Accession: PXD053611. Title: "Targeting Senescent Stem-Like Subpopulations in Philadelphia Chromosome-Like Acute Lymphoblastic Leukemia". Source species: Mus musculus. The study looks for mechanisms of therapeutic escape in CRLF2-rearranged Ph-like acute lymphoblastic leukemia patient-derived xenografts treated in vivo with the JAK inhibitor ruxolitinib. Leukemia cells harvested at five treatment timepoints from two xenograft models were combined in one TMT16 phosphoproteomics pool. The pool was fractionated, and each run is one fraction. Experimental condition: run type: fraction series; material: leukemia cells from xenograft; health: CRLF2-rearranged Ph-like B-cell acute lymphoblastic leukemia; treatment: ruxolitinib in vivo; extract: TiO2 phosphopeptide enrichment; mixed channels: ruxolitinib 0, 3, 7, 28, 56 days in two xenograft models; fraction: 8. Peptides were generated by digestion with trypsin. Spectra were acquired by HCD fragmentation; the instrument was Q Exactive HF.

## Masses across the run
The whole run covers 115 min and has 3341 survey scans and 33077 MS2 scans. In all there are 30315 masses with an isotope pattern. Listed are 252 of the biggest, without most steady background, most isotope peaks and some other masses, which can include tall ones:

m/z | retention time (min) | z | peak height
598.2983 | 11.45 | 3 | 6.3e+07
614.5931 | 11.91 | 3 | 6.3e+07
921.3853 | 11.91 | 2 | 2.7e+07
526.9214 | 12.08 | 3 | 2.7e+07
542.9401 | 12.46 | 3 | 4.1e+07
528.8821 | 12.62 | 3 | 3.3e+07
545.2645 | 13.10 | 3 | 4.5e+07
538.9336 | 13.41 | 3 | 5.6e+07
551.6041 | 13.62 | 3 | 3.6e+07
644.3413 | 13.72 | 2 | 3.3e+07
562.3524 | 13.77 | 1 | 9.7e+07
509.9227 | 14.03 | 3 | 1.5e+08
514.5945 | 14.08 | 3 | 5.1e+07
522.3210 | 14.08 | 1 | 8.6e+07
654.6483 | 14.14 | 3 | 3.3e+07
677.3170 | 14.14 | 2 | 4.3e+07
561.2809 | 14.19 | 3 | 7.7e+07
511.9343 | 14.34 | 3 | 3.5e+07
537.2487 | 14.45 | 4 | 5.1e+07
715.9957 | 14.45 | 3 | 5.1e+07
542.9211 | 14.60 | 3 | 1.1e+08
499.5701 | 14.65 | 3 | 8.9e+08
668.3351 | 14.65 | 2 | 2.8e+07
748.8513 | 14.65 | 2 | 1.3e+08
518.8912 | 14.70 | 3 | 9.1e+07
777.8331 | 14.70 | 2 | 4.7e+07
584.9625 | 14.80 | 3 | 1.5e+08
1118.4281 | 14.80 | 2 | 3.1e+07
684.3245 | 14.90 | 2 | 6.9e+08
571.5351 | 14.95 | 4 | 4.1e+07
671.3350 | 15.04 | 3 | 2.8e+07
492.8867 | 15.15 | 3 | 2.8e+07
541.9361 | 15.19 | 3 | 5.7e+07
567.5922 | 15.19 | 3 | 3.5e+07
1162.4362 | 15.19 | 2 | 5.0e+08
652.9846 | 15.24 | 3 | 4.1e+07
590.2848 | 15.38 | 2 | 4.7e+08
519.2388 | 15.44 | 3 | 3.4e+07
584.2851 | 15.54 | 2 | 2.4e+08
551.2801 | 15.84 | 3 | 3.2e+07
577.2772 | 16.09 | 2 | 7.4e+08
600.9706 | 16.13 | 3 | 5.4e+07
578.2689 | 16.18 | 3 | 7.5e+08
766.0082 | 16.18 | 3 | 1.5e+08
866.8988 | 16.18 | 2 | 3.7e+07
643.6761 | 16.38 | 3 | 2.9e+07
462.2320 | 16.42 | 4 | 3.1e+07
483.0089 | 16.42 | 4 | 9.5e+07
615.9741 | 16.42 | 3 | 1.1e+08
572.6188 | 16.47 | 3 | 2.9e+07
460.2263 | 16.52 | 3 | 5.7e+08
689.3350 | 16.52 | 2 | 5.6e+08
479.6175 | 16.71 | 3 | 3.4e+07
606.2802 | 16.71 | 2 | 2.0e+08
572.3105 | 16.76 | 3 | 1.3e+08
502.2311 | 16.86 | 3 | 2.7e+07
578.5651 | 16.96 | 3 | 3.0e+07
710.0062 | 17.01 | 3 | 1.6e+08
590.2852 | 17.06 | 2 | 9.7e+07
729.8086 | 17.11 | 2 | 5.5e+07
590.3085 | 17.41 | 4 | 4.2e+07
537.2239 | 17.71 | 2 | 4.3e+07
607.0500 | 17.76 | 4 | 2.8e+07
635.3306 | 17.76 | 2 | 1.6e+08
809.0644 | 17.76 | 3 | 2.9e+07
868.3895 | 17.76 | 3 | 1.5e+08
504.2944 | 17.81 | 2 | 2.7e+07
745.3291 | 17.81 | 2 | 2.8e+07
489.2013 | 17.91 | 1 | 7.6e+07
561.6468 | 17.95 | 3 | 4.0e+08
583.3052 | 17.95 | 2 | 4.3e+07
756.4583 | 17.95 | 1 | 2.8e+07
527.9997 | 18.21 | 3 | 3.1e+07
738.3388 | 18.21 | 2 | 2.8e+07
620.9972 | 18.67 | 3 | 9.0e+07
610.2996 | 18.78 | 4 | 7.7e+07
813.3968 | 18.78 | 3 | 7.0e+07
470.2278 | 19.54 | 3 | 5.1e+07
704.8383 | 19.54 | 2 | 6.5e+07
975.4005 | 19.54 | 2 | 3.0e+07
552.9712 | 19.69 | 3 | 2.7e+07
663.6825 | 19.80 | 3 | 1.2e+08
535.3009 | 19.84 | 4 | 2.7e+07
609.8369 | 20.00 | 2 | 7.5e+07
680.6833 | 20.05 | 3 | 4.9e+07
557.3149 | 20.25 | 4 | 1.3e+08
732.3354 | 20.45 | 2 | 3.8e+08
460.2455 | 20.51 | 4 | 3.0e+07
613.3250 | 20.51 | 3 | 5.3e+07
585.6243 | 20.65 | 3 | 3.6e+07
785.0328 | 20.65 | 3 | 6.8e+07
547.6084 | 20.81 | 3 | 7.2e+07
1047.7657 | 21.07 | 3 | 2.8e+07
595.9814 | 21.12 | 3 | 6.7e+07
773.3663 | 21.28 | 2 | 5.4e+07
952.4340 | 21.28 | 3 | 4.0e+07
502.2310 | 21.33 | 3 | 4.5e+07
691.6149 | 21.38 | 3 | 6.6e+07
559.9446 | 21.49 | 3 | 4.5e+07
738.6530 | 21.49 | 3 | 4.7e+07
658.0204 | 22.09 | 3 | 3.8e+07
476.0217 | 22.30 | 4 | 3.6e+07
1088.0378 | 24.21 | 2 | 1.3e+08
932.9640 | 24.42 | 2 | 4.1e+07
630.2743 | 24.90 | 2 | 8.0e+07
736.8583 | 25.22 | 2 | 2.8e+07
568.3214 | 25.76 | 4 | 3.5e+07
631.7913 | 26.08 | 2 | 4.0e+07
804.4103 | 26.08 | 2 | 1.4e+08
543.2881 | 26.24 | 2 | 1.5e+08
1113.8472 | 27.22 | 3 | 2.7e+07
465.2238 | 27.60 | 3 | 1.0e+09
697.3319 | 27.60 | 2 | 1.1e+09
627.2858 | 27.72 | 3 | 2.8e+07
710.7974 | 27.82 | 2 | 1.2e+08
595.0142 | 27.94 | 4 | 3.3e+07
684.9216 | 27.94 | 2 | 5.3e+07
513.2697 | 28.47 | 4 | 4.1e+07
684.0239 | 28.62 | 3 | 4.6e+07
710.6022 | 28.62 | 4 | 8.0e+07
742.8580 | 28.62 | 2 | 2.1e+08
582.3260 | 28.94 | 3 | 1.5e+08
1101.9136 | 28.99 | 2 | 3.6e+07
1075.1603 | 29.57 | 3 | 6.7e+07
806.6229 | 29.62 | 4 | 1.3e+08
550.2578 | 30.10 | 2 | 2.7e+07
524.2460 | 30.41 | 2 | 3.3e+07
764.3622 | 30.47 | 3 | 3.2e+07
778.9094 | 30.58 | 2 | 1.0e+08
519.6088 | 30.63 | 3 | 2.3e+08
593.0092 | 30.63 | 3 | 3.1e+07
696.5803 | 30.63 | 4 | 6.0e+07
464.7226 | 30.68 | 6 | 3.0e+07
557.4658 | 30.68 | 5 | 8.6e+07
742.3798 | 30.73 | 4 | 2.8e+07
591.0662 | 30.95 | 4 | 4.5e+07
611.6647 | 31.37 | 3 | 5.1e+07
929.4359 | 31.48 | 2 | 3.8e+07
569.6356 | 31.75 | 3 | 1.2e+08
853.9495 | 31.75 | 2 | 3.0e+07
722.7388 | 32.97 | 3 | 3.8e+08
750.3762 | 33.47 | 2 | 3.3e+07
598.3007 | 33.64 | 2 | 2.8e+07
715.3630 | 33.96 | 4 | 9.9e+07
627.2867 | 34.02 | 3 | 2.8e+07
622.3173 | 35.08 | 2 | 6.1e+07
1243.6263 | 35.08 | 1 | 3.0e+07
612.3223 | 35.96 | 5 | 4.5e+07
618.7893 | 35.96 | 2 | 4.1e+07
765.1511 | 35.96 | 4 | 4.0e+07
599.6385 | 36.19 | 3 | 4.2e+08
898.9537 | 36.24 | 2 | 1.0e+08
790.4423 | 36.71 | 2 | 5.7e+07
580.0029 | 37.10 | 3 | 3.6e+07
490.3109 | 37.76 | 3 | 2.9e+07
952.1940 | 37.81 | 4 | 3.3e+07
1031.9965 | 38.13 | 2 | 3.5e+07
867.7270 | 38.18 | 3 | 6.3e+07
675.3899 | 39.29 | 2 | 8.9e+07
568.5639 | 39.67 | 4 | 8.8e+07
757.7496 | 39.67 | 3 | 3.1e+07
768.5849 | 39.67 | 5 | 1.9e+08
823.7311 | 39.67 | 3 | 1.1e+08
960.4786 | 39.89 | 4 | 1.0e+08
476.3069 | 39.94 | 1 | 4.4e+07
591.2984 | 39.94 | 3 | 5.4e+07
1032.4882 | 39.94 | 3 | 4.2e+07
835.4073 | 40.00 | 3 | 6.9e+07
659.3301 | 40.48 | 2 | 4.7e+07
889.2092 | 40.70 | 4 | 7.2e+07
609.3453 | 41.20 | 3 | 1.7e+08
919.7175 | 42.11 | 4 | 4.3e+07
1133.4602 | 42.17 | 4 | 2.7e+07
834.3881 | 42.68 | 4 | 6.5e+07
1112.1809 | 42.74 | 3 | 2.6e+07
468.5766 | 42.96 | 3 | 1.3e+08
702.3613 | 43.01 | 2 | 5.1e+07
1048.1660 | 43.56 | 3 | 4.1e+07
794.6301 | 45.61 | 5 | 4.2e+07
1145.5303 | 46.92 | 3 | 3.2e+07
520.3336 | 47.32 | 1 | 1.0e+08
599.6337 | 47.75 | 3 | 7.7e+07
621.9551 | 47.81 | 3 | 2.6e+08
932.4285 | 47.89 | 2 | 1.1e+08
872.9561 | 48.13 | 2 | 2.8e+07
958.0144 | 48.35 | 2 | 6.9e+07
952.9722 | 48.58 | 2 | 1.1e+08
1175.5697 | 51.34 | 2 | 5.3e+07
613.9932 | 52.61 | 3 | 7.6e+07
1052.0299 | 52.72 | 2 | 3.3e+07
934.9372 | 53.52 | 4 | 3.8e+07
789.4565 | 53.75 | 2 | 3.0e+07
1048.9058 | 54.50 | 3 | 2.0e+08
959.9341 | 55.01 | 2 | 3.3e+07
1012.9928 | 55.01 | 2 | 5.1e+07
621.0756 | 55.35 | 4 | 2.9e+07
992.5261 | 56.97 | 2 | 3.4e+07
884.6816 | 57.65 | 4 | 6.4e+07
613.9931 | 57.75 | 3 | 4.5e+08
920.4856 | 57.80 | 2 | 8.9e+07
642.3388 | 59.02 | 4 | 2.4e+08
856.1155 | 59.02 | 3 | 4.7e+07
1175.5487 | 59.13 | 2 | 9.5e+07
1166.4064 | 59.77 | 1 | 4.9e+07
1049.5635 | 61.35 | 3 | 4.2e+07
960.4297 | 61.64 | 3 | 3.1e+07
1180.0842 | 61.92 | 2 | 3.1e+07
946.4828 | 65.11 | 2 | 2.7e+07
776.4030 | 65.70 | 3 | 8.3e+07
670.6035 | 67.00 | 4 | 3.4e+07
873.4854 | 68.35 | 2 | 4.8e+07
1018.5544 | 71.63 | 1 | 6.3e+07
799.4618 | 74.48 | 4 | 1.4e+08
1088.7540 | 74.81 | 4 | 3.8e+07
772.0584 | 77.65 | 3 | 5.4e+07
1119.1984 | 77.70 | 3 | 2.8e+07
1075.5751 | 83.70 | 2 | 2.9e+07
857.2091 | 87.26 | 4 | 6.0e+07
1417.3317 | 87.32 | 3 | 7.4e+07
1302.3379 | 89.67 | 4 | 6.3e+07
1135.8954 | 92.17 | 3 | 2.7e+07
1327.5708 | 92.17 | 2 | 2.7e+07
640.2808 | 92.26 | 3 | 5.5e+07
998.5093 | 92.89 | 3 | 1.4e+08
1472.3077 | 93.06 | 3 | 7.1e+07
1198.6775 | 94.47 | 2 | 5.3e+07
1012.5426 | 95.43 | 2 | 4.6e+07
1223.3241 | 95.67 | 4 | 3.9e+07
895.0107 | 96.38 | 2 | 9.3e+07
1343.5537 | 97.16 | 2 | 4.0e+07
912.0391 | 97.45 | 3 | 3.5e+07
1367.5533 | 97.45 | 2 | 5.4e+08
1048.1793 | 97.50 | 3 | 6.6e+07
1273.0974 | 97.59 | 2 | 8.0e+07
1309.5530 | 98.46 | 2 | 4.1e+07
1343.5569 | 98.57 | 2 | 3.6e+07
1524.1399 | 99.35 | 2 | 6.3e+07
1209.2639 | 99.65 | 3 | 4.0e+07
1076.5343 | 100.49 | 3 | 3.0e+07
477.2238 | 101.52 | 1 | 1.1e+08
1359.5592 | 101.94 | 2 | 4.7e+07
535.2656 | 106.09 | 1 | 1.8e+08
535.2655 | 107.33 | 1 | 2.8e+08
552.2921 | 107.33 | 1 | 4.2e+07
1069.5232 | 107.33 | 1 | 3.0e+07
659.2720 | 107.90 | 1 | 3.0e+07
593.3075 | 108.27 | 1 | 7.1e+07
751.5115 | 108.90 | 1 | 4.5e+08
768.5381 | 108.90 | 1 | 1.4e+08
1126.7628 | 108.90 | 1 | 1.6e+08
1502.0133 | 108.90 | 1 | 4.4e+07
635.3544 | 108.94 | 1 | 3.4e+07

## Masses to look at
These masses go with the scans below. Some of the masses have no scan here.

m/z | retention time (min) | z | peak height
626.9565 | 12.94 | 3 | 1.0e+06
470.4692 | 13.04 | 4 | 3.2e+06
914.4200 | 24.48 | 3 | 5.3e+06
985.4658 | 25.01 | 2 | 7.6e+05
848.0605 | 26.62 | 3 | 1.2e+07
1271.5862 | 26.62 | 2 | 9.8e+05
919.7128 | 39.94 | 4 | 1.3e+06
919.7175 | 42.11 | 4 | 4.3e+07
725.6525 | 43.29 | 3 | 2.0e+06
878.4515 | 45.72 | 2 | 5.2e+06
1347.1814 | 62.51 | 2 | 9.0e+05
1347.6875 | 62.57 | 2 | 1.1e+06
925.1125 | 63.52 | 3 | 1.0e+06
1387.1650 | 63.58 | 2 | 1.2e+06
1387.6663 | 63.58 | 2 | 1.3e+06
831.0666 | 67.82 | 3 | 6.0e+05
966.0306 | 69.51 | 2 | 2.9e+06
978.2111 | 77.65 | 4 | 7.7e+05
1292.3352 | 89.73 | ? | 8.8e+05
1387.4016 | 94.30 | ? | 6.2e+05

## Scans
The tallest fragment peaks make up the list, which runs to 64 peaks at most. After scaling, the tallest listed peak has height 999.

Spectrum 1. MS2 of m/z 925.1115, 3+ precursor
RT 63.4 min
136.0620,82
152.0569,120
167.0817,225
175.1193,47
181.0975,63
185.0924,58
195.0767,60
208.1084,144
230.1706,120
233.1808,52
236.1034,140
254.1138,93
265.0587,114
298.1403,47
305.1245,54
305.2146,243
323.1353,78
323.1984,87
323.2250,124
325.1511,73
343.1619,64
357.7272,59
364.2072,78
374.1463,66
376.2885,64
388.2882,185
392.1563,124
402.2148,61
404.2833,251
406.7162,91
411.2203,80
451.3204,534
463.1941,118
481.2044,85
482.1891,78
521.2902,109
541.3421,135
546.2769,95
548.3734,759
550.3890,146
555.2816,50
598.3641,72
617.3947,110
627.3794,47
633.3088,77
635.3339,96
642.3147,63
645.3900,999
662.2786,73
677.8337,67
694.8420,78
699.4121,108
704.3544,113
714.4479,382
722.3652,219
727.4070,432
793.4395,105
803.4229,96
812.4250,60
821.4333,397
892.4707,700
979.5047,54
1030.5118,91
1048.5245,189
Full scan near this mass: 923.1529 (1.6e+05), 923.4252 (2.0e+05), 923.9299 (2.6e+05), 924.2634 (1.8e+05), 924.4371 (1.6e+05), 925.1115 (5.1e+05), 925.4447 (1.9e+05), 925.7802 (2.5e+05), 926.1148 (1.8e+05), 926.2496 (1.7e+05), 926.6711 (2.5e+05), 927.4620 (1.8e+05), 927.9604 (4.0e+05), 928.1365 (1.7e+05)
Assigned peaks:
167.0817	int PS-H2O
185.0924	int PS
265.0587	int S(ph)P
305.2146	whole tag
343.1619	int PSSA
357.7272	y_4-H3PO4 2+
406.7162	y_4 2+
451.3204	y_1
521.2902	b_2
548.3734	y_2
617.3947	y_3-H3PO4
635.3339	b_3
704.3544	b_4-H2O
714.4479	y_4-H3PO4
722.3652	b_4
793.4395	a_5
803.4229	b_5-H2O
812.4250	y_4
821.4333	b_5
892.4707	b_6
979.5047	b_7
1048.5245	b_8-H3PO4
Best match: (tmtpro)-TDNSVASS(ph)PSSAISTATPS(ph)PK(tmtpro) (0.45); or (tmtpro)-TDNSVASSPSSAISTAT(ph)PS(ph)PK(tmtpro) (0.30); or (tmtpro)-TDNSVASSPSSAIS(ph)TATPS(ph)PK(tmtpro) (0.10); or (tmtpro)-TDNSVASSPSSAIST(ph)ATPS(ph)PK(tmtpro) (0.05)
The site of the modification is ambiguous.

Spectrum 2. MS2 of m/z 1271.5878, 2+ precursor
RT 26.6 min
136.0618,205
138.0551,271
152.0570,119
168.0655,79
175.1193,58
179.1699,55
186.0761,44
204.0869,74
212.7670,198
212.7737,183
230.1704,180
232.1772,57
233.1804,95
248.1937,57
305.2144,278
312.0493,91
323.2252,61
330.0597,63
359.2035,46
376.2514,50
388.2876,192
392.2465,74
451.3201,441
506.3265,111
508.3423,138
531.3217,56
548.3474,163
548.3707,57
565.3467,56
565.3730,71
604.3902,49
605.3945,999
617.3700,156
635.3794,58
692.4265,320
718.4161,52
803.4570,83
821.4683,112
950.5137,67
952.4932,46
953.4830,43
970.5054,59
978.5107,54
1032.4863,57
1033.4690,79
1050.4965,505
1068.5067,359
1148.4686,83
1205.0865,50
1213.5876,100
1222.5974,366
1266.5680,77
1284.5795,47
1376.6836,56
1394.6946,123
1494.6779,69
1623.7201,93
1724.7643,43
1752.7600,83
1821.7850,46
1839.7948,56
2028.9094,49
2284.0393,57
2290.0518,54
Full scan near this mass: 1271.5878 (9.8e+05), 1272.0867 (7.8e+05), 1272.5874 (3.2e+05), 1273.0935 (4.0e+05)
Assigned peaks:
305.2144	whole tag
392.2465	b_1
451.3201	y_1
508.3423	y_2
531.3217	b_2-NH3
548.3474	b_2
605.3945	y_3
617.3700	b_3-H2O
635.3794	b_3
692.4265	y_4
718.4161	b_4-H2O
803.4570	y_5-H2O
821.4683	y_5
950.5137	y_6
953.4830	b_6
1050.4965	b_7-H2O
1068.5067	b_7
1222.5974	parent-H3PO4 2+
1266.5680	b_9-H3PO4
1376.6836	y_10-H3PO4
1494.6779	b_11-H3PO4
1623.7201	b_12-H3PO4
1752.7600	b_13-H3PO4
1839.7948	b_14-H3PO4
Best match: (tmtpro)-SRSTC(cam)GDS(ph)EVEEESPGK(tmtpro) (0.40); or (tmtpro)-SRST(ph)C(cam)GDSEVEEESPGK(tmtpro) (0.35); or (tmtpro)-SRS(ph)TC(cam)GDSEVEEESPGK(tmtpro) (0.25)
The site of the modification is ambiguous.

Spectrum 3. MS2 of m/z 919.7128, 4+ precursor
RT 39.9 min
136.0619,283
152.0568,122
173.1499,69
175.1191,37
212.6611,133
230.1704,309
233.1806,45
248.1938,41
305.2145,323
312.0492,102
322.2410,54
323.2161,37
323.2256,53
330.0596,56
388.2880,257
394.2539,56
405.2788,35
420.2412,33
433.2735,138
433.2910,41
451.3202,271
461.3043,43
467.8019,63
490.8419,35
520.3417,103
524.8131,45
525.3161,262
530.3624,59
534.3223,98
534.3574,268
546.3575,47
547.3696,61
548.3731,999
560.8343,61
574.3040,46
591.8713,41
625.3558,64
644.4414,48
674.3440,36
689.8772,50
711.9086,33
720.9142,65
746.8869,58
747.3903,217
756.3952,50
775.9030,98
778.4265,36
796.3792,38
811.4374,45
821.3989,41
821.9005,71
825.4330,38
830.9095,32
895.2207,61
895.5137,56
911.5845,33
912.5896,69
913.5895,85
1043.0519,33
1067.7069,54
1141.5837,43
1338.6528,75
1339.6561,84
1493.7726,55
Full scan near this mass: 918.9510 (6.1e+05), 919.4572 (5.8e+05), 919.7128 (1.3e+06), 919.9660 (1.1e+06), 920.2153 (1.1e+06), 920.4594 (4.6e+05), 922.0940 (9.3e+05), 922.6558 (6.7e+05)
Assigned peaks:
305.2145	whole tag
405.2788	a_1
433.2735	b_1
433.2910	b_2 2+
451.3202	y_1
467.8019	b_3-H3PO4 2+
490.8419	y_3 2+
520.3417	int SK(tmtpro)
525.3161	b_4-H3PO4 2+
530.3624	y_2-H2O
534.3574	y_4 2+
548.3731	y_2
560.8343	b_5-H3PO4 2+
574.3040	b_4 2+
591.8713	y_5 2+
625.3558	b_6-H3PO4 2+
674.3440	b_6 2+
689.8772	b_7-H3PO4 2+
711.9086	y_7-H2O 2+
720.9142	y_7 2+
747.3903	b_8-H3PO4 2+
775.9030	b_9-H3PO4 2+
778.4265	y_8 2+
796.3792	b_8 2+
825.4330	b_10-H3PO4 2+
895.2207	parent-H3PO4 4+
1043.0519	y_14 2+
1067.7069	y_4
1493.7726	b_8-H3PO4
Best match: (tmtpro)-QK(tmtpro)S(ph)DAEEDGVTGSQDEEDSK(tmtpro)PK(tmtpro) (0.99)

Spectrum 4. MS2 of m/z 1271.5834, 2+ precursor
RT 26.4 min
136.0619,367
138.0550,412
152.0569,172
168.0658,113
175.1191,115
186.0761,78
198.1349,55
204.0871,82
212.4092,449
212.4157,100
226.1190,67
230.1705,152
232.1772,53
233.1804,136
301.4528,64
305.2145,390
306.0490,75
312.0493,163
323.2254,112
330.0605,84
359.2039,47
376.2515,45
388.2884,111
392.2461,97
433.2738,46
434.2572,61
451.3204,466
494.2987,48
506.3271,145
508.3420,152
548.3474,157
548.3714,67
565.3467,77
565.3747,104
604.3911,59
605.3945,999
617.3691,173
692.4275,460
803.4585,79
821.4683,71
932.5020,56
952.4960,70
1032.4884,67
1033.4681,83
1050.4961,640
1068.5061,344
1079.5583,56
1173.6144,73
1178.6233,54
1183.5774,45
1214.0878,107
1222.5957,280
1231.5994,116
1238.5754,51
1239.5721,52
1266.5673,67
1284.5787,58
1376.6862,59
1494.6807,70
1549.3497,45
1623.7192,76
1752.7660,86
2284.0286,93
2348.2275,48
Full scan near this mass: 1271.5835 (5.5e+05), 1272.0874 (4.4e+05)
Assigned peaks:
305.2145	whole tag
392.2461	b_1
451.3204	y_1
508.3420	y_2
548.3474	b_2
605.3945	y_3
617.3691	b_3-H2O
692.4275	y_4
803.4585	y_5-H2O
821.4683	y_5
932.5020	y_6-H2O
1050.4961	b_7-H2O
1068.5061	b_7
1079.5583	y_7
1178.6233	y_8
1222.5957	parent-H3PO4 2+
1266.5673	b_9-H3PO4
1376.6862	y_10-H3PO4
1494.6807	b_11-H3PO4
1623.7192	b_12-H3PO4
1752.7660	b_13-H3PO4
Best match: (tmtpro)-SRSTC(cam)GDS(ph)EVEEESPGK(tmtpro) (0.90); or (tmtpro)-SRS(ph)TC(cam)GDSEVEEESPGK(tmtpro) (0.05)
The site of the modification is ambiguous.

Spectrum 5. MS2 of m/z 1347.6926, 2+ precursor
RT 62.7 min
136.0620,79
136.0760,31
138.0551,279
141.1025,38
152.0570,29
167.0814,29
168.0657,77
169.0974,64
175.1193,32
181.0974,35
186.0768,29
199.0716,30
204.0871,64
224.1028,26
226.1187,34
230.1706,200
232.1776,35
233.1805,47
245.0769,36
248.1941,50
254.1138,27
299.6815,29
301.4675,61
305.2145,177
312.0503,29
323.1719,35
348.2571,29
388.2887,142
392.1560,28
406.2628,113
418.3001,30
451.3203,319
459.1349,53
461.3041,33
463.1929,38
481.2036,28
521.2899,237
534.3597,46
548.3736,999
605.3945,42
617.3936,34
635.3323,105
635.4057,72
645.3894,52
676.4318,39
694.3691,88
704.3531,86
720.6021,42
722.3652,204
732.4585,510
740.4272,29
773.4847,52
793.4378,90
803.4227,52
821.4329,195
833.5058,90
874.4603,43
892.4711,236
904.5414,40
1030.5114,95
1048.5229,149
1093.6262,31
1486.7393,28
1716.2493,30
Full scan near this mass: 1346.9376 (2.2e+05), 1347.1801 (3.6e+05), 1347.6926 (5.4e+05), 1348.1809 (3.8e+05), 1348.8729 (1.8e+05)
Assigned peaks:
305.2145	whole tag
406.2628	b_1
451.3203	y_1
521.2899	b_2
548.3736	y_2
617.3936	y_3-H2O
635.3323	b_3
635.4057	y_3
694.3691	a_4
704.3531	b_4-H2O
722.3652	b_4
732.4585	y_4
793.4378	a_5
803.4227	b_5-H2O
821.4329	b_5
833.5058	y_5
874.4603	b_6-H2O
892.4711	b_6
904.5414	y_6
1048.5229	b_8-H3PO4
Best match: (tmtpro)-TDNSVASS(ph)PSSAISTATPSPK(tmtpro) picked at isotope +1 (0.45); or (tmtpro)-TDNSVAS(ph)SPSSAISTATPSPK(tmtpro) picked at isotope +1 (0.20); or (tmtpro)-TDNSVASSPSSAIS(ph)TATPSPK(tmtpro) picked at isotope +1 (0.10); or (tmtpro)-TDNSVASSPSSAIST(ph)ATPSPK(tmtpro) picked at isotope +1 (0.05)
The site of the modification is ambiguous.

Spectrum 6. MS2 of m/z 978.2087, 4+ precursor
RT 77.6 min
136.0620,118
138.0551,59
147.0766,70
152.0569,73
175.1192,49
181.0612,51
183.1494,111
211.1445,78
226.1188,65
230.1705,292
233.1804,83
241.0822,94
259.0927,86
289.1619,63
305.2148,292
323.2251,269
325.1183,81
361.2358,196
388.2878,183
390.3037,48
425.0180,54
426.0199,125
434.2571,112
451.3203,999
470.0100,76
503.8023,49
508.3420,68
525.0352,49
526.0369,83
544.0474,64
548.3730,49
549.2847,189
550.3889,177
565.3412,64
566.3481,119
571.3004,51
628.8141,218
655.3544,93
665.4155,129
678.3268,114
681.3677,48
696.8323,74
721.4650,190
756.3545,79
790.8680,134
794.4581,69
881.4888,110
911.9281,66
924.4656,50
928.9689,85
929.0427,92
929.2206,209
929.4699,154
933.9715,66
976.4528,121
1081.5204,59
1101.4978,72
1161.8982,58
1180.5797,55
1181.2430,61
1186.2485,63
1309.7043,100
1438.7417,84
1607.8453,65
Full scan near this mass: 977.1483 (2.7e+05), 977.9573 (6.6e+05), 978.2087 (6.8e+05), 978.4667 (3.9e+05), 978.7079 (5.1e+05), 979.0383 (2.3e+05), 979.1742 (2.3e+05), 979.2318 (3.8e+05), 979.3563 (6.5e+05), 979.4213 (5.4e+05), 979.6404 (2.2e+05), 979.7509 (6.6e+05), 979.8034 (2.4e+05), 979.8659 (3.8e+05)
Assigned peaks:
305.2148	whole tag
361.2358	y_3 2+
434.2571	b_1
451.3203	y_1
503.8023	y_6 2+
549.2847	b_2
571.3004	b_7 2+
628.8141	b_8 2+
655.3544	y_9 2+
678.3268	b_3
721.4650	y_3
756.3545	b_11-H3PO4 2+
881.4888	y_13 2+
1309.7043	y_9
1438.7417	y_10
Best match: (tmtpro)-EDEIRGHDEGS(ph)S(ph)LEEPLIESSEVADNRK(tmtpro) picked at isotope +1 (0.90)

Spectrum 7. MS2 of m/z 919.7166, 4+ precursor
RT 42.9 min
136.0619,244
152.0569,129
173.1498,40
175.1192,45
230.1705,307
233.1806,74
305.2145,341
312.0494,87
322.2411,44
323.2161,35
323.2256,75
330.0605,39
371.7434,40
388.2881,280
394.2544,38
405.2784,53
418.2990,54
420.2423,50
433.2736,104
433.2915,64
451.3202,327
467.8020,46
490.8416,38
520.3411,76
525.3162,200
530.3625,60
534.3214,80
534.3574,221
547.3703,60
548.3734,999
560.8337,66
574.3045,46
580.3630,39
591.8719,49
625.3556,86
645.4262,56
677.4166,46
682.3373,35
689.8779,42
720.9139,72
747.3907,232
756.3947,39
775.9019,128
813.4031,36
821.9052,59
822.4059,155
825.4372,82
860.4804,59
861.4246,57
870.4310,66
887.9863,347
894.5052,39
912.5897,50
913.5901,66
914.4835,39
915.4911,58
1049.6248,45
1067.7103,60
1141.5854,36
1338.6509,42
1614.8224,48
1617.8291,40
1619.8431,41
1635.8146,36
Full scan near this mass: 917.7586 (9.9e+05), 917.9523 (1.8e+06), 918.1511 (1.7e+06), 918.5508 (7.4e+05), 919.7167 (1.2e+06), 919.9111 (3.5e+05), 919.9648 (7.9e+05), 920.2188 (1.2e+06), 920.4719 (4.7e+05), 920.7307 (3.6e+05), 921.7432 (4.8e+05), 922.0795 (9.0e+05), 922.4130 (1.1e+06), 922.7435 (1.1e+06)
Same precursor as scan 3, but 3 min later. Shared peaks include scan 3's b_4 2+, y_1, y_2, y_3 2+, y_4, y_4 2+, y_5 2+ and y_7 2+.
Assigned peaks:
305.2145	whole tag
405.2784	a_1
433.2736	b_1
433.2915	b_2 2+
451.3202	y_1
467.8020	b_3-H3PO4 2+
490.8416	y_3 2+
520.3411	int SK(tmtpro)
525.3162	b_4-H3PO4 2+
530.3625	y_2-H2O
534.3574	y_4 2+
548.3734	y_2
560.8337	b_5-H3PO4 2+
574.3045	b_4 2+
591.8719	y_5 2+
625.3556	b_6-H3PO4 2+
689.8779	b_7-H3PO4 2+
720.9139	y_7 2+
747.3907	b_8-H3PO4 2+
775.9019	b_9-H3PO4 2+
825.4372	b_10-H3PO4 2+
914.4835	y_11 2+
1049.6248	b_4-H3PO4
1067.7103	y_4
Best match: (tmtpro)-QK(tmtpro)S(ph)DAEEDGVTGSQDEEDSK(tmtpro)PK(tmtpro) (0.99)

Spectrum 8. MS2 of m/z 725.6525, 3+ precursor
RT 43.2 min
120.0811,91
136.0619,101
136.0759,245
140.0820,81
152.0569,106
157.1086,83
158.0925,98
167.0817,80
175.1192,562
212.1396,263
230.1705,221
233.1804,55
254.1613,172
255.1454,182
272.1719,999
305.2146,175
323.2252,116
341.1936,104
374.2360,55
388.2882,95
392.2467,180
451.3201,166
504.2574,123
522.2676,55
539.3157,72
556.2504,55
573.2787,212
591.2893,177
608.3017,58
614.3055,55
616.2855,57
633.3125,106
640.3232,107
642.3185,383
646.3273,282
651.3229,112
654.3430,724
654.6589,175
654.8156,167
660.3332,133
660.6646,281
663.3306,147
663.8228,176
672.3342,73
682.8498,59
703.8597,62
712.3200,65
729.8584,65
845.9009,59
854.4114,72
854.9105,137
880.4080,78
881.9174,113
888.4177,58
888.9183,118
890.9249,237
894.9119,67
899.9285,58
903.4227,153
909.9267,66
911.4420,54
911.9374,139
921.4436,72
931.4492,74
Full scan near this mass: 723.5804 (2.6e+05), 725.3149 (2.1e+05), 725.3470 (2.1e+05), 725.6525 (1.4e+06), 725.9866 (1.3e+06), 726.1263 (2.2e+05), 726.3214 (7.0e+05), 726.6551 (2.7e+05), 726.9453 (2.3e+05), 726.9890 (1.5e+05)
Assigned peaks:
120.0811	imm(F)
136.0759	imm(Y)
157.1086	y_1-H2O
158.0925	y_1-NH3
175.1192	y_1
254.1613	y_2-H2O
255.1454	y_2-NH3
272.1719	y_2
305.2146	whole tag
341.1936	y_3-H3PO4
392.2467	b_1
504.2574	y_4-H3PO4
539.3157	b_2
654.3430	b_3
703.8597	b_8 2+
712.3200	y_10-H3PO4 2+
931.4492	b_5
Best match: (tmtpro)-SFDYNYRRS(ph)YS(ph)PR (0.70); or (tmtpro)-SFDYNY(ph)RRSYS(ph)PR (0.15); or (tmtpro)-SFDYNYRRSY(ph)S(ph)PR (0.05)
The site of the modification is ambiguous.

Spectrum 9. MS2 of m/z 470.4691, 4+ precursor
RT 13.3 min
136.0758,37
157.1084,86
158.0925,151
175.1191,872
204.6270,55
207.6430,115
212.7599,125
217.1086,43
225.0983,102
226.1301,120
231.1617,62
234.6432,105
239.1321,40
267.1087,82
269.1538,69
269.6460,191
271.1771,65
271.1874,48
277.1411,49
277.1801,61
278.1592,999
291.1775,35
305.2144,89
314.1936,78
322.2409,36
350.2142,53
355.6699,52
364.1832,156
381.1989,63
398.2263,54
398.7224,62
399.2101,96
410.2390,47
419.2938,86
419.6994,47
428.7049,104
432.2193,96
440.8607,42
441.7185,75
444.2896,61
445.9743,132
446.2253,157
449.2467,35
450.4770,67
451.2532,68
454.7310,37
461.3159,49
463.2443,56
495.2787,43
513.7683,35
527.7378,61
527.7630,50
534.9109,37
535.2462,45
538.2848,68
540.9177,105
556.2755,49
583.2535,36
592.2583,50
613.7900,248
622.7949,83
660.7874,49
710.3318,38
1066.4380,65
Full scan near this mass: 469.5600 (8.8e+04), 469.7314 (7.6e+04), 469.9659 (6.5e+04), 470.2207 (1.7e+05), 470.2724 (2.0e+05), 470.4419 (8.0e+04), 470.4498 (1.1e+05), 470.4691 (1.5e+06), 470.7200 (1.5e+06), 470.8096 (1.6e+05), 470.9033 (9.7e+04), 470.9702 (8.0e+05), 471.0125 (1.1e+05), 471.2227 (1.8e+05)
Assigned peaks:
157.1084	y_1-H2O
158.0925	y_1-NH3
175.1191	y_1
225.0983	int SH
226.1301	y_3-NH3 2+
231.1617	b_1 2+
234.6432	y_3 2+
267.1087	int HE
269.1538	y_4-H2O 2+
269.6460	y_4-NH3 2+
278.1592	y_4 2+
291.1775	b_2-NH3 2+
305.2144	whole tag
314.1936	y_2-NH3
355.6699	y_6-NH3 2+
364.1832	y_6 2+
381.1989	int SHR
398.7224	b_4-H3PO4 2+
419.6994	y_7-H2O 2+
428.7049	y_7 2+
445.9743	parent-H3PO4 4+
446.2253	parent-H3PO4 4+ isotope
451.2532	y_3-NH3
461.3159	b_1
463.2443	b_5-H3PO4 2+
527.7378	y_9-H3PO4 2+
527.7630	b_6-H3PO4 2+
538.2848	y_4-NH3
556.2755	b_7-H3PO4 2+
592.2583	y_10-H3PO4 2+
613.7900	b_8-H3PO4 2+
660.7874	y_11-H3PO4 2+
710.3318	y_6-NH3
Best match: (tmtpro)-RHES(ph)EEGDSHRR (0.99)

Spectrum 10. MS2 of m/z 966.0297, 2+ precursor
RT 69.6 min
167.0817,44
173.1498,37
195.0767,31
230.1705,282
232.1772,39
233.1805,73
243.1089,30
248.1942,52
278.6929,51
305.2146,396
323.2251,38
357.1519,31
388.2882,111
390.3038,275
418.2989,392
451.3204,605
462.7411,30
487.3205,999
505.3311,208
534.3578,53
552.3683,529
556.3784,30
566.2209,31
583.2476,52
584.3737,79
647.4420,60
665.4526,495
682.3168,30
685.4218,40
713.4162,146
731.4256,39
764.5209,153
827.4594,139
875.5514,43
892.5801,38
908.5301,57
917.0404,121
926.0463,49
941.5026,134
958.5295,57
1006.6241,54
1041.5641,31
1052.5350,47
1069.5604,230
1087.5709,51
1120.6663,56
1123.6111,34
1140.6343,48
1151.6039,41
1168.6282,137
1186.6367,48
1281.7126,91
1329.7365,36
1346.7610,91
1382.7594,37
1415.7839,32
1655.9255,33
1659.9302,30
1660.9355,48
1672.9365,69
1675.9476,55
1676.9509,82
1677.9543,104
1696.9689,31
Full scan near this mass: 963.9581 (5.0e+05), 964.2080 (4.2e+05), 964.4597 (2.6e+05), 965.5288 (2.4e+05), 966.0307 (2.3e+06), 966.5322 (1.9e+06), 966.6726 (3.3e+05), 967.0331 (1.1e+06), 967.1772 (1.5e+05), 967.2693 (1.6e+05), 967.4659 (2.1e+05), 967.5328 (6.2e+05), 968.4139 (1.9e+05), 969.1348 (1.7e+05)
Assigned peaks:
243.1089	int NQ
305.2146	whole tag
357.1519	int NNQ
390.3038	a_1
418.2989	b_1
451.3204	y_1
487.3205	b_2-H3PO4
534.3578	y_2-H2O
552.3683	y_2
583.2476	int PENNQ
584.3737	b_3-H3PO4
647.4420	y_3-H2O
665.4526	y_3
682.3168	int PENNQV
713.4162	b_4-H3PO4
764.5209	y_4
827.4594	b_5-H3PO4
875.5514	y_5-NH3
892.5801	y_5
917.0404	parent-H3PO4 2+
941.5026	b_6-H3PO4
1006.6241	y_6
1069.5604	b_7-H3PO4
1120.6663	y_7
1168.6282	b_8-H3PO4
1281.7126	b_9-H3PO4
1329.7365	y_9-NH3
1346.7610	y_9
1382.7594	b_10-H3PO4
1415.7839	y_10-H3PO4
Best match: (tmtpro)-LS(ph)PENNQVLTK(tmtpro) (0.99)

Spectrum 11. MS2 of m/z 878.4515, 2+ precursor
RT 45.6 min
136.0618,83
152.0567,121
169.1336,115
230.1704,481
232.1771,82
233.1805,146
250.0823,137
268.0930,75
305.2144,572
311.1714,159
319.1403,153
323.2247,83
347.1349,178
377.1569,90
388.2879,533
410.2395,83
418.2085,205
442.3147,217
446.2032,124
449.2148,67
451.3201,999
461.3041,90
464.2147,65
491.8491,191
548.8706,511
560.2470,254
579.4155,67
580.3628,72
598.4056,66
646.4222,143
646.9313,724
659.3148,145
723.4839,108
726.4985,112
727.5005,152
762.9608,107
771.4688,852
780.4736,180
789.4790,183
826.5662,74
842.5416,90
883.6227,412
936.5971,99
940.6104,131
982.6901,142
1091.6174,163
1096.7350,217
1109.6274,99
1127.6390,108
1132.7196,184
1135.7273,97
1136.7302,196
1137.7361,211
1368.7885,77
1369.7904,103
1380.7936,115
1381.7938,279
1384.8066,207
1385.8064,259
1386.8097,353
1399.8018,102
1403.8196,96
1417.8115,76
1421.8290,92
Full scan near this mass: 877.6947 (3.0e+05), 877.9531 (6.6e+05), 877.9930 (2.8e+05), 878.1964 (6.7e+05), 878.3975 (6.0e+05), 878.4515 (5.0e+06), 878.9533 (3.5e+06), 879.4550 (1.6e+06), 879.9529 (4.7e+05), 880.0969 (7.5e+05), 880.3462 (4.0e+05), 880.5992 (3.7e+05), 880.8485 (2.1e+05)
Assigned peaks:
305.2144	whole tag
311.1714	int PVN
410.2395	int PVNV
451.3201	y_1
548.8706	y_4 2+
598.4056	y_5 2+
646.4222	int NVK(tmtpro)
646.9313	y_6 2+
842.5416	int PVNVK(tmtpro)
883.6227	y_2
982.6901	y_3
1096.7350	y_4
Best match: (ac)-SS(ph)S(ph)PVNVK(tmtpro)K(tmtpro) (0.50); or (ac)-S(ph)SS(ph)PVNVK(tmtpro)K(tmtpro) (0.40); or (ac)-S(ph)S(ph)SPVNVK(tmtpro)K(tmtpro) (0.05)
The site of the modification is ambiguous.

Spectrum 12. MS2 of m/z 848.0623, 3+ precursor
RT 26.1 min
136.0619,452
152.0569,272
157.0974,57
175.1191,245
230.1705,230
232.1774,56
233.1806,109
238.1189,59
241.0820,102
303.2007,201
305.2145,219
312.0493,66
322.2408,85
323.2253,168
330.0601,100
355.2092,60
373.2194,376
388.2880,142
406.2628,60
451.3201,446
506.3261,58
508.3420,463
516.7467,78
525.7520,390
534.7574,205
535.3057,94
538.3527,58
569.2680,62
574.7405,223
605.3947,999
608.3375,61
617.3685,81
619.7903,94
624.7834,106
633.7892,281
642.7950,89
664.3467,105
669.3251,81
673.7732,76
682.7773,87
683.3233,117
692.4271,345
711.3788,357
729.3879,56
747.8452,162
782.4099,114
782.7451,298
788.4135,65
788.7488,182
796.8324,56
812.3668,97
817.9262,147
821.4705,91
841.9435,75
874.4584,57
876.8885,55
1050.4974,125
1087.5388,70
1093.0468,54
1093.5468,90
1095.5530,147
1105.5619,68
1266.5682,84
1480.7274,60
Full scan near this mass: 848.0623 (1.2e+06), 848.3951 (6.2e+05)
The same neutral mass as scan 4, in a different charge state and at about the same time. A modification may sit on another residue here, which would move the fragments between the two sites. The peaks in common include that scan's y_1, y_2, y_3, y_4 and y_5.
Assigned peaks:
303.2007	y_3 2+
305.2145	whole tag
451.3201	y_1
508.3420	y_2
525.7520	b_7-H3PO4 2+
569.2680	b_8-H3PO4 2+
574.7405	b_7 2+
605.3947	y_3
617.3685	b_3-H3PO4
633.7892	b_9-H3PO4 2+
673.7732	b_9-H2O 2+
682.7773	b_9 2+
683.3233	b_10-H3PO4 2+
692.4271	y_4
747.8452	b_11-H3PO4 2+
796.8324	b_11 2+
812.3668	b_12-H3PO4 2+
821.4705	y_5
876.8885	b_13-H3PO4 2+
1050.4974	b_7-H3PO4
1266.5682	b_9-H3PO4
Best match: (tmtpro)-SRS(ph)TC(cam)GDSEVEEESPGK(tmtpro) (0.55); or (tmtpro)-S(ph)RSTC(cam)GDSEVEEESPGK(tmtpro) (0.30); or (tmtpro)-SRST(ph)C(cam)GDSEVEEESPGK(tmtpro) (0.15)
The site of the modification is ambiguous.

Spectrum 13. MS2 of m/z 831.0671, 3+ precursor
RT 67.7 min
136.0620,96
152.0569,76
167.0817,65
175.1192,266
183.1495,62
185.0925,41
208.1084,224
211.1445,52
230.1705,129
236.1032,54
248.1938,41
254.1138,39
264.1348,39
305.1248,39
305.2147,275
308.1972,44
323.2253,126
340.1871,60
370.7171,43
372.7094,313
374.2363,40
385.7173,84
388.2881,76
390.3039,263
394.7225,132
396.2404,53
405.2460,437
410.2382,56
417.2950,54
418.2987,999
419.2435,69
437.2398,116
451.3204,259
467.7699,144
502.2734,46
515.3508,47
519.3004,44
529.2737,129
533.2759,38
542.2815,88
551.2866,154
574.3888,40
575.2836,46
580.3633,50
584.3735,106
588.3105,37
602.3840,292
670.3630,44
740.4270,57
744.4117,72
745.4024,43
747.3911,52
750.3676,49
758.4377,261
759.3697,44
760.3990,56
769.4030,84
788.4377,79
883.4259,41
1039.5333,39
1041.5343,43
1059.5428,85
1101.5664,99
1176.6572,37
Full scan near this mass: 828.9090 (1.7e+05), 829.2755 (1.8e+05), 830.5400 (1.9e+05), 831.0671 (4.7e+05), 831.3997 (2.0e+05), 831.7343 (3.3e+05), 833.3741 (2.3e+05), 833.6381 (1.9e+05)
Assigned peaks:
167.0817	int PS-H2O
175.1192	y_1
183.1495	int PL-CO
185.0925	int PS
211.1445	int PL
305.2147	whole tag
308.1972	int PPL
340.1871	int PLE
390.3039	a_1
394.7225	y_7-H3PO4 2+
418.2987	b_1
437.2398	int PPLE
502.2734	y_4-NH3
515.3508	b_2
519.3004	y_4
551.2866	y_10-H3PO4 2+
574.3888	a_3
584.3735	b_3-H2O
602.3840	b_3
758.4377	b_5-H3PO4
769.4030	y_14-H3PO4 2+
788.4377	y_7-H3PO4
1101.5664	y_10-H3PO4
Best match: (tmtpro)-LPSSS(ph)PPLEPTDTS(ph)VTSRR (0.40); or (tmtpro)-LPSSS(ph)PPLEPTDT(ph)SVTSRR (0.25); or (tmtpro)-LPSS(ph)SPPLEPTDTS(ph)VTSRR (0.10); or (tmtpro)-LPSS(ph)SPPLEPTDT(ph)SVTSRR (0.05)
The site of the modification is ambiguous.

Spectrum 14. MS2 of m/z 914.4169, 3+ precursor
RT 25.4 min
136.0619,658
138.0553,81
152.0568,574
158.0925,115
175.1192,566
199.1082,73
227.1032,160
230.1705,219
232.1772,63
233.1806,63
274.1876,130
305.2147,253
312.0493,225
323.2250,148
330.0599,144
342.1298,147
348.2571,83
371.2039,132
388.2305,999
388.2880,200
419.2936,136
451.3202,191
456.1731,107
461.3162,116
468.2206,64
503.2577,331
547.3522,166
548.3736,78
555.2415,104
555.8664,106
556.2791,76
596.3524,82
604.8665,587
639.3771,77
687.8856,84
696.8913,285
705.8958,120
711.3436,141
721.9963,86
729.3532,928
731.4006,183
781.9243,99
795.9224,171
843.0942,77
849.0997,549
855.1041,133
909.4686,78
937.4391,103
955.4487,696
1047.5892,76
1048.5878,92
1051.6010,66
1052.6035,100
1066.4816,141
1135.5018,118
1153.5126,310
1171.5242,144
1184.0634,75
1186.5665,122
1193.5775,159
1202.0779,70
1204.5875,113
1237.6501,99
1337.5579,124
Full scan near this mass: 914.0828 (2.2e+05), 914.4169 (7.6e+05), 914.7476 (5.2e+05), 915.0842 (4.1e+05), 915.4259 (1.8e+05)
Assigned peaks:
158.0925	y_1-NH3
175.1192	y_1
199.1082	int EP-CO
227.1032	int EP
274.1876	y_2
305.2147	whole tag
342.1298	int PED
371.2039	y_3-NH3
388.2305	y_3
456.1731	int PEDN
461.3162	b_1
503.2577	y_4
547.3522	b_4 2+
555.2415	int PEDNV
596.3524	b_5-NH3 2+
604.8665	b_5 2+
639.3771	b_6-H3PO4 2+
696.8913	b_7-H3PO4 2+
711.3436	y_6-H2O
729.3532	y_6
937.4391	y_8-H2O
955.4487	y_8
1066.4816	y_9-H2O
1153.5126	y_10-H3PO4
Best match: (tmtpro)-RK(tmtpro)AEDS(ph)DS(ph)EPEPEDNVR (0.99)

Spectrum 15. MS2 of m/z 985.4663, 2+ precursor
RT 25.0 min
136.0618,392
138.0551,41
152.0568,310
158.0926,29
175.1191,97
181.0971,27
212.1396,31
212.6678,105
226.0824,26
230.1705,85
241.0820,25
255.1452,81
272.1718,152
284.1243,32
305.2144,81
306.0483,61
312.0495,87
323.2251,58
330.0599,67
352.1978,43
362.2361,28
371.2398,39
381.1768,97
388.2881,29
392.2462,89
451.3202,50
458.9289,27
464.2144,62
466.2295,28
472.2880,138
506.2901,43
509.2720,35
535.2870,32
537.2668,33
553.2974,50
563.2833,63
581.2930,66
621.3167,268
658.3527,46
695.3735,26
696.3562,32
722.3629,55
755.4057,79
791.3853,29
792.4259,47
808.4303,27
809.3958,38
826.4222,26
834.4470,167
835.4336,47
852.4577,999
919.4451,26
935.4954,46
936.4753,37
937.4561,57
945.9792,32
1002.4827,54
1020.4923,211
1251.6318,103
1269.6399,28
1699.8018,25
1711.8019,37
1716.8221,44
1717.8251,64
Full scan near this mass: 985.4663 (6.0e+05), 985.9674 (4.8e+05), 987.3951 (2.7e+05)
Assigned peaks:
158.0926	y_1-NH3
175.1191	y_1
255.1452	y_2-NH3
272.1718	y_2
284.1243	int PGE
305.2144	whole tag
371.2398	y_3
381.1768	int PPGE
392.2462	b_1
472.2880	y_4
506.2901	b_2
581.2930	int PPGETV
621.3167	b_3
658.3527	y_6
722.3629	b_4
755.4057	y_7
791.3853	b_5-H2O
809.3958	b_5
834.4470	y_8-H2O
835.4336	y_8-NH3
852.4577	y_8
919.4451	b_6-H2O
935.4954	y_9-H3PO4
936.4753	parent-H3PO4 2+
937.4561	b_6
1020.4923	b_7-H3PO4
1251.6318	y_12-H3PO4
Best match: (tmtpro)-SNDTSQT(ph)PPGETVPR (0.99)

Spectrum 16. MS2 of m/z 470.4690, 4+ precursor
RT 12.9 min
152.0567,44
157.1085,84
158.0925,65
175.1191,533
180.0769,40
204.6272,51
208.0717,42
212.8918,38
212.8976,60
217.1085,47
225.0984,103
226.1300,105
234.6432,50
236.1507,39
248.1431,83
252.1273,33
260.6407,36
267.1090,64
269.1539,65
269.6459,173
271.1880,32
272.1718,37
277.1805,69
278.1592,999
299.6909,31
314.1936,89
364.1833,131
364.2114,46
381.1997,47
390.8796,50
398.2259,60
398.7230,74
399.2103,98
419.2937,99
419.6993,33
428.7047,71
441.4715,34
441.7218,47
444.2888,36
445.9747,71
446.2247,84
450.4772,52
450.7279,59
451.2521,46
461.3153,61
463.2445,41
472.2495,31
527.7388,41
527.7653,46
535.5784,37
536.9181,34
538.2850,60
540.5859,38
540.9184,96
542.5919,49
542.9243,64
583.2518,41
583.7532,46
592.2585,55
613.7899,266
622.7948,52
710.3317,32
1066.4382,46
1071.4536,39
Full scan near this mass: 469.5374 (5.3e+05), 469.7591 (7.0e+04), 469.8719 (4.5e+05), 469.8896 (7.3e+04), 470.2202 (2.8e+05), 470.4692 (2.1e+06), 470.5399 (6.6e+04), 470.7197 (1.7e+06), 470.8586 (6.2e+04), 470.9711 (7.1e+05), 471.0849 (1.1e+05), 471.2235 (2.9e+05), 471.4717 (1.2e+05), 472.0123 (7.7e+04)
Same precursor as scan 9 and at about the same time. The peaks in common include that scan's b_1, y_1, y_3 2+, y_4 2+, y_6 2+ and y_7 2+.
Assigned peaks:
157.1085	y_1-H2O
158.0925	y_1-NH3
175.1191	y_1
225.0984	int SH
226.1300	y_3-NH3 2+
234.6432	y_3 2+
267.1090	int HE
269.1539	y_4-H2O 2+
269.6459	y_4-NH3 2+
278.1592	y_4 2+
299.6909	b_2 2+
314.1936	y_2-NH3
364.1833	y_6 2+
364.2114	b_3 2+
381.1997	int SHR
398.7230	b_4-H3PO4 2+
419.6993	y_7-H2O 2+
428.7047	y_7 2+
445.9747	parent-H3PO4 4+
446.2247	parent-H3PO4 4+ isotope
451.2521	y_3-NH3
461.3153	b_1
463.2445	b_5-H3PO4 2+
527.7388	y_9-H3PO4 2+
527.7653	b_6-H3PO4 2+
538.2850	y_4-NH3
592.2585	y_10-H3PO4 2+
613.7899	b_8-H3PO4 2+
710.3317	y_6-NH3
Best match: (tmtpro)-RHES(ph)EEGDSHRR (0.99)

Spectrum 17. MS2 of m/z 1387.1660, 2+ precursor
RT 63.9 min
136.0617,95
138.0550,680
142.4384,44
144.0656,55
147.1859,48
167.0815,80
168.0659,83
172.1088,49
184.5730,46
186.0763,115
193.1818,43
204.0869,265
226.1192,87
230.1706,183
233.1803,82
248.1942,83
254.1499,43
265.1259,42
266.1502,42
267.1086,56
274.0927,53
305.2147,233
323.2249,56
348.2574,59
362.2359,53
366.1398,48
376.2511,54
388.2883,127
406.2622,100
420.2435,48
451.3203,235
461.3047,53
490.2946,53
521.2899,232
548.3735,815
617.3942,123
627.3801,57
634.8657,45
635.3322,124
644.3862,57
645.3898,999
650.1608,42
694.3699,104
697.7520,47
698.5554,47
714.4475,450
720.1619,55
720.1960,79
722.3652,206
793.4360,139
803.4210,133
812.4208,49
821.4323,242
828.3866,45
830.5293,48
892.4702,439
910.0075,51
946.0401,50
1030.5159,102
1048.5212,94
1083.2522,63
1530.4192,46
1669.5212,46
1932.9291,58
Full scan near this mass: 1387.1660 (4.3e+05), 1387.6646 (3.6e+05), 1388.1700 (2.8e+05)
Assigned peaks:
305.2147	whole tag
406.2622	b_1
451.3203	y_1
521.2899	b_2
548.3735	y_2
617.3942	y_3-H3PO4
635.3322	b_3
694.3699	a_4
714.4475	y_4-H3PO4
722.3652	b_4
793.4360	a_5
803.4210	b_5-H2O
812.4208	y_4
821.4323	b_5
892.4702	b_6
1048.5212	b_8-H3PO4
Best match: (tmtpro)-TDNSVASS(ph)PSSAISTATPS(ph)PK(tmtpro) (0.45); or (tmtpro)-TDNSVAS(ph)SPSSAISTATPS(ph)PK(tmtpro) (0.15); or (tmtpro)-TDNSVASSPSSAISTAT(ph)PS(ph)PK(tmtpro) (0.15); or (tmtpro)-TDNSVASSPSSAIS(ph)TATPS(ph)PK(tmtpro) (0.05)
The site of the modification is ambiguous.

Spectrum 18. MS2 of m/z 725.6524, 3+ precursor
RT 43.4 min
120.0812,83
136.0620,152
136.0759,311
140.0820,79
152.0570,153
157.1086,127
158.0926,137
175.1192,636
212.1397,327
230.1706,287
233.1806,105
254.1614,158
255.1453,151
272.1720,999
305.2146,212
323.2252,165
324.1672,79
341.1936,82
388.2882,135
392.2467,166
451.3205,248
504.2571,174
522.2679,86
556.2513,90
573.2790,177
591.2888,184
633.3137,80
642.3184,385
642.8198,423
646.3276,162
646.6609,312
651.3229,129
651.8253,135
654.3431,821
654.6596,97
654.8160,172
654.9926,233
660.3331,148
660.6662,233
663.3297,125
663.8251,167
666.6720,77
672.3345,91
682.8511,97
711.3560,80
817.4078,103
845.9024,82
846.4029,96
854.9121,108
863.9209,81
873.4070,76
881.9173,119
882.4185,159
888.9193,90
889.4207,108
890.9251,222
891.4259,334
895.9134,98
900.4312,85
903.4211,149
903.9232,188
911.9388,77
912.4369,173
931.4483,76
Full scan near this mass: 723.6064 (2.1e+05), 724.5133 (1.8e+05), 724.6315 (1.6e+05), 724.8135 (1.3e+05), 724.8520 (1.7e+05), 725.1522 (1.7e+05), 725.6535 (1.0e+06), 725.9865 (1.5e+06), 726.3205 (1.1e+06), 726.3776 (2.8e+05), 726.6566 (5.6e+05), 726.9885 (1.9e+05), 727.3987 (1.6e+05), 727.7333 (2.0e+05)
Assigned peaks:
120.0812	imm(F)
136.0759	imm(Y)
157.1086	y_1-H2O
158.0926	y_1-NH3
175.1192	y_1
254.1614	y_2-H2O
255.1453	y_2-NH3
272.1720	y_2
305.2146	whole tag
341.1936	y_3-H3PO4
392.2467	b_1
504.2571	y_4-H3PO4
654.3431	b_3
817.4078	b_4
931.4483	b_5
Best match: (tmtpro)-SFDYNYRRS(ph)YS(ph)PR (0.50); or (tmtpro)-SFDYNY(ph)RRSYS(ph)PR (0.40)
The site of the modification is ambiguous.

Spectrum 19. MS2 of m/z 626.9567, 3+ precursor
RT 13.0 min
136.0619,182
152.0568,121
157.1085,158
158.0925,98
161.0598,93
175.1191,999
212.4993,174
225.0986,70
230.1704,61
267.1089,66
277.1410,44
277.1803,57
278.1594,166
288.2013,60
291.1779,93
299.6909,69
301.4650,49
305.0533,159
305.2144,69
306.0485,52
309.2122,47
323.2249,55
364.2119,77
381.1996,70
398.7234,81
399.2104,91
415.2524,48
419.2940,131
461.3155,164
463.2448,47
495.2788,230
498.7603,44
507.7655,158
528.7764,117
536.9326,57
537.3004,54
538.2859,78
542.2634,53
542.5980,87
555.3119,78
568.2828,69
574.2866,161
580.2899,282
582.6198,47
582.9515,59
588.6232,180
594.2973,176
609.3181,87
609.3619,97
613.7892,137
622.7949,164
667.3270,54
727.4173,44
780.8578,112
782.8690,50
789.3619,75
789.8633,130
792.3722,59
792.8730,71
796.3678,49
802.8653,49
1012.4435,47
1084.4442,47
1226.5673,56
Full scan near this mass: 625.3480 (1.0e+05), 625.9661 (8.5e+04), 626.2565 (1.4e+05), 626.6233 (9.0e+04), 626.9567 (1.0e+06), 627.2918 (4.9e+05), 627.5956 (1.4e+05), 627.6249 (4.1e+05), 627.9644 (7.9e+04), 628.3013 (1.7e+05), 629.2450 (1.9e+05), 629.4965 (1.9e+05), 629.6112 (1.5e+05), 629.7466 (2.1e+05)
Same neutral mass as scan 9, at another charge and at about the same time. Shared peaks include that scan's b_1, y_1 and y_4 2+.
Assigned peaks:
157.1085	y_1-H2O
158.0925	y_1-NH3
175.1191	y_1
278.1594	y_4 2+
291.1779	b_2-NH3 2+
299.6909	b_2 2+
305.2144	whole tag
364.2119	b_3 2+
381.1996	int SHR
398.7234	b_4-H3PO4 2+
461.3155	b_1
463.2448	b_5-H3PO4 2+
537.3004	y_4-H2O
538.2859	y_4-NH3
555.3119	y_4
594.2973	parent-H3PO4 3+
613.7892	b_8-H3PO4 2+
727.4173	b_3
1226.5673	b_8-H3PO4
Best match: (tmtpro)-RHES(ph)EEGDSHRR (0.99)

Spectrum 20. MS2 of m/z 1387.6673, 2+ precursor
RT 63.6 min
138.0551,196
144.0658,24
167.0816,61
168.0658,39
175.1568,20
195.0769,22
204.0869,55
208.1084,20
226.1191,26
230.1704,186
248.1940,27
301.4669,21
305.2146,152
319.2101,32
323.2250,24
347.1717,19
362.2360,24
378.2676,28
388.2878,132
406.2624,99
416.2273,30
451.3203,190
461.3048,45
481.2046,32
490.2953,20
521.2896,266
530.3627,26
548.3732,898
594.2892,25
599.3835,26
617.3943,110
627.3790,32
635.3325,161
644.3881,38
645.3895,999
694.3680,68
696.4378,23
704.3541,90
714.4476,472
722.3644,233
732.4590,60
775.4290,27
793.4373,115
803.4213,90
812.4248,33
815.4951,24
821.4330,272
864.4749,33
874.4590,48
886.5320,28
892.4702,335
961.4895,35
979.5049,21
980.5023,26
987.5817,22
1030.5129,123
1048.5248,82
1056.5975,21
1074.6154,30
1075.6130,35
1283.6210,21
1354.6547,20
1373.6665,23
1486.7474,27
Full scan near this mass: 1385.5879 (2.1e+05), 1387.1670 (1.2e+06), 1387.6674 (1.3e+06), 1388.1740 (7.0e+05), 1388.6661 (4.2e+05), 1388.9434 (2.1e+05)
Assigned peaks:
305.2146	whole tag
378.2676	a_1
406.2624	b_1
451.3203	y_1
521.2896	b_2
530.3627	y_2-H2O
548.3732	y_2
617.3943	y_3-H3PO4
635.3325	b_3
694.3680	a_4
704.3541	b_4-H2O
714.4476	y_4-H3PO4
722.3644	b_4
793.4373	a_5
803.4213	b_5-H2O
812.4248	y_4
815.4951	y_5-H3PO4
821.4330	b_5
864.4749	a_6
874.4590	b_6-H2O
886.5320	y_6-H3PO4
892.4702	b_6
961.4895	b_7-H2O
979.5049	b_7
980.5023	b_7 isotope
987.5817	y_7-H3PO4
1048.5248	b_8-H3PO4
1074.6154	y_8-H3PO4
1075.6130	y_8-H3PO4 isotope
Best match: (tmtpro)-TDNSVASS(ph)PSSAISTATPS(ph)PK(tmtpro) picked at isotope +1 (0.85)

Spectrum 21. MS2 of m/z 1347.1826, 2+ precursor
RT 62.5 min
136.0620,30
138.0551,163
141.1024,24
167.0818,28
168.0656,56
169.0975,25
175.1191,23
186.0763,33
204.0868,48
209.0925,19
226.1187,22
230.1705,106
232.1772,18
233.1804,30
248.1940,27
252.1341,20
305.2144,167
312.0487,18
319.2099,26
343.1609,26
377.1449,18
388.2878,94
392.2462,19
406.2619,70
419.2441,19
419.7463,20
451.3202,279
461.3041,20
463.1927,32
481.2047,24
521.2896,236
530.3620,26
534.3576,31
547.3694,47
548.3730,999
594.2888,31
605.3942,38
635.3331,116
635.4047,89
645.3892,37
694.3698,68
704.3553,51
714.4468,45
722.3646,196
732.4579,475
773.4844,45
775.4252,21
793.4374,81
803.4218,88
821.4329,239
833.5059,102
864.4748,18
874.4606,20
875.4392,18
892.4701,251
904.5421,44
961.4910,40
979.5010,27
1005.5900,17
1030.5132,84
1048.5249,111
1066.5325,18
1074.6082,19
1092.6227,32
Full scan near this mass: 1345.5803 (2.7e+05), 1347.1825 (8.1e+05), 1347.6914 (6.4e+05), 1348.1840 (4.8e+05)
Assigned peaks:
305.2144	whole tag
343.1609	int ASSP
406.2619	b_1
451.3202	y_1
521.2896	b_2
530.3620	y_2-H2O
548.3730	y_2
635.3331	b_3
635.4047	y_3
694.3698	a_4
704.3553	b_4-H2O
714.4468	y_4-H2O
722.3646	b_4
732.4579	y_4
793.4374	a_5
803.4218	b_5-H2O
821.4329	b_5
833.5059	y_5
864.4748	a_6
874.4606	b_6-H2O
875.4392	b_6-NH3
892.4701	b_6
904.5421	y_6
961.4910	b_7-H2O
979.5010	b_7
1005.5900	y_7
1048.5249	b_8-H2O
1066.5325	b_8
1074.6082	y_8-H2O
1092.6227	y_8
Best match: (tmtpro)-TDNSVASSPSS(ph)AISTATPSPK(tmtpro) (0.40); or (tmtpro)-TDNSVASSPS(ph)SAISTATPSPK(tmtpro) (0.35); or (tmtpro)-TDNSVASS(ph)PSSAISTATPSPK(tmtpro) (0.20)
The site of the modification is ambiguous.

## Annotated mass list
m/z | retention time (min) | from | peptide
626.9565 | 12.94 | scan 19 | (tmtpro)-RHES(ph)EEGDSHRR
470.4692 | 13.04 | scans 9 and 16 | (tmtpro)-RHES(ph)EEGDSHRR
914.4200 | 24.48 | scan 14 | (tmtpro)-RK(tmtpro)AEDS(ph)DS(ph)EPEPEDNVR
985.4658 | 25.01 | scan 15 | (tmtpro)-SNDTSQT(ph)PPGETVPR
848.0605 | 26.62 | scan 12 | (tmtpro)-SRS(ph)TC(cam)GDSEVEEESPGK(tmtpro) (site uncertain)
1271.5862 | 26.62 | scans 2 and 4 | (tmtpro)-SRSTC(cam)GDS(ph)EVEEESPGK(tmtpro) (site uncertain)
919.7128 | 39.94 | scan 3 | (tmtpro)-QK(tmtpro)S(ph)DAEEDGVTGSQDEEDSK(tmtpro)PK(tmtpro)
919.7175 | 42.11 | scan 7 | (tmtpro)-QK(tmtpro)S(ph)DAEEDGVTGSQDEEDSK(tmtpro)PK(tmtpro)
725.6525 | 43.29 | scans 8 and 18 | (tmtpro)-SFDYNYRRS(ph)YS(ph)PR (site uncertain)
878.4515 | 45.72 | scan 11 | (ac)-SS(ph)S(ph)PVNVK(tmtpro)K(tmtpro) (site uncertain)
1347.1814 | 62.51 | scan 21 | (tmtpro)-TDNSVASSPSS(ph)AISTATPSPK(tmtpro) (site uncertain)
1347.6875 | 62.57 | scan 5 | (tmtpro)-TDNSVASS(ph)PSSAISTATPSPK(tmtpro) picked at isotope +1 (only a guess)
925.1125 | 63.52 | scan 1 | (tmtpro)-TDNSVASS(ph)PSSAISTATPS(ph)PK(tmtpro) (site uncertain)
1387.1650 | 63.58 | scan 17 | (tmtpro)-TDNSVASS(ph)PSSAISTATPS(ph)PK(tmtpro) (site uncertain)
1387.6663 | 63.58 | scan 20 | (tmtpro)-TDNSVASS(ph)PSSAISTATPS(ph)PK(tmtpro) picked at isotope +1
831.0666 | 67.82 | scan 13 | (tmtpro)-LPSSS(ph)PPLEPTDTS(ph)VTSRR (site uncertain)
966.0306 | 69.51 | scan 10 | (tmtpro)-LS(ph)PENNQVLTK(tmtpro)
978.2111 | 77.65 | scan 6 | (tmtpro)-EDEIRGHDEGS(ph)S(ph)LEEPLIESSEVADNRK(tmtpro) picked at isotope +1
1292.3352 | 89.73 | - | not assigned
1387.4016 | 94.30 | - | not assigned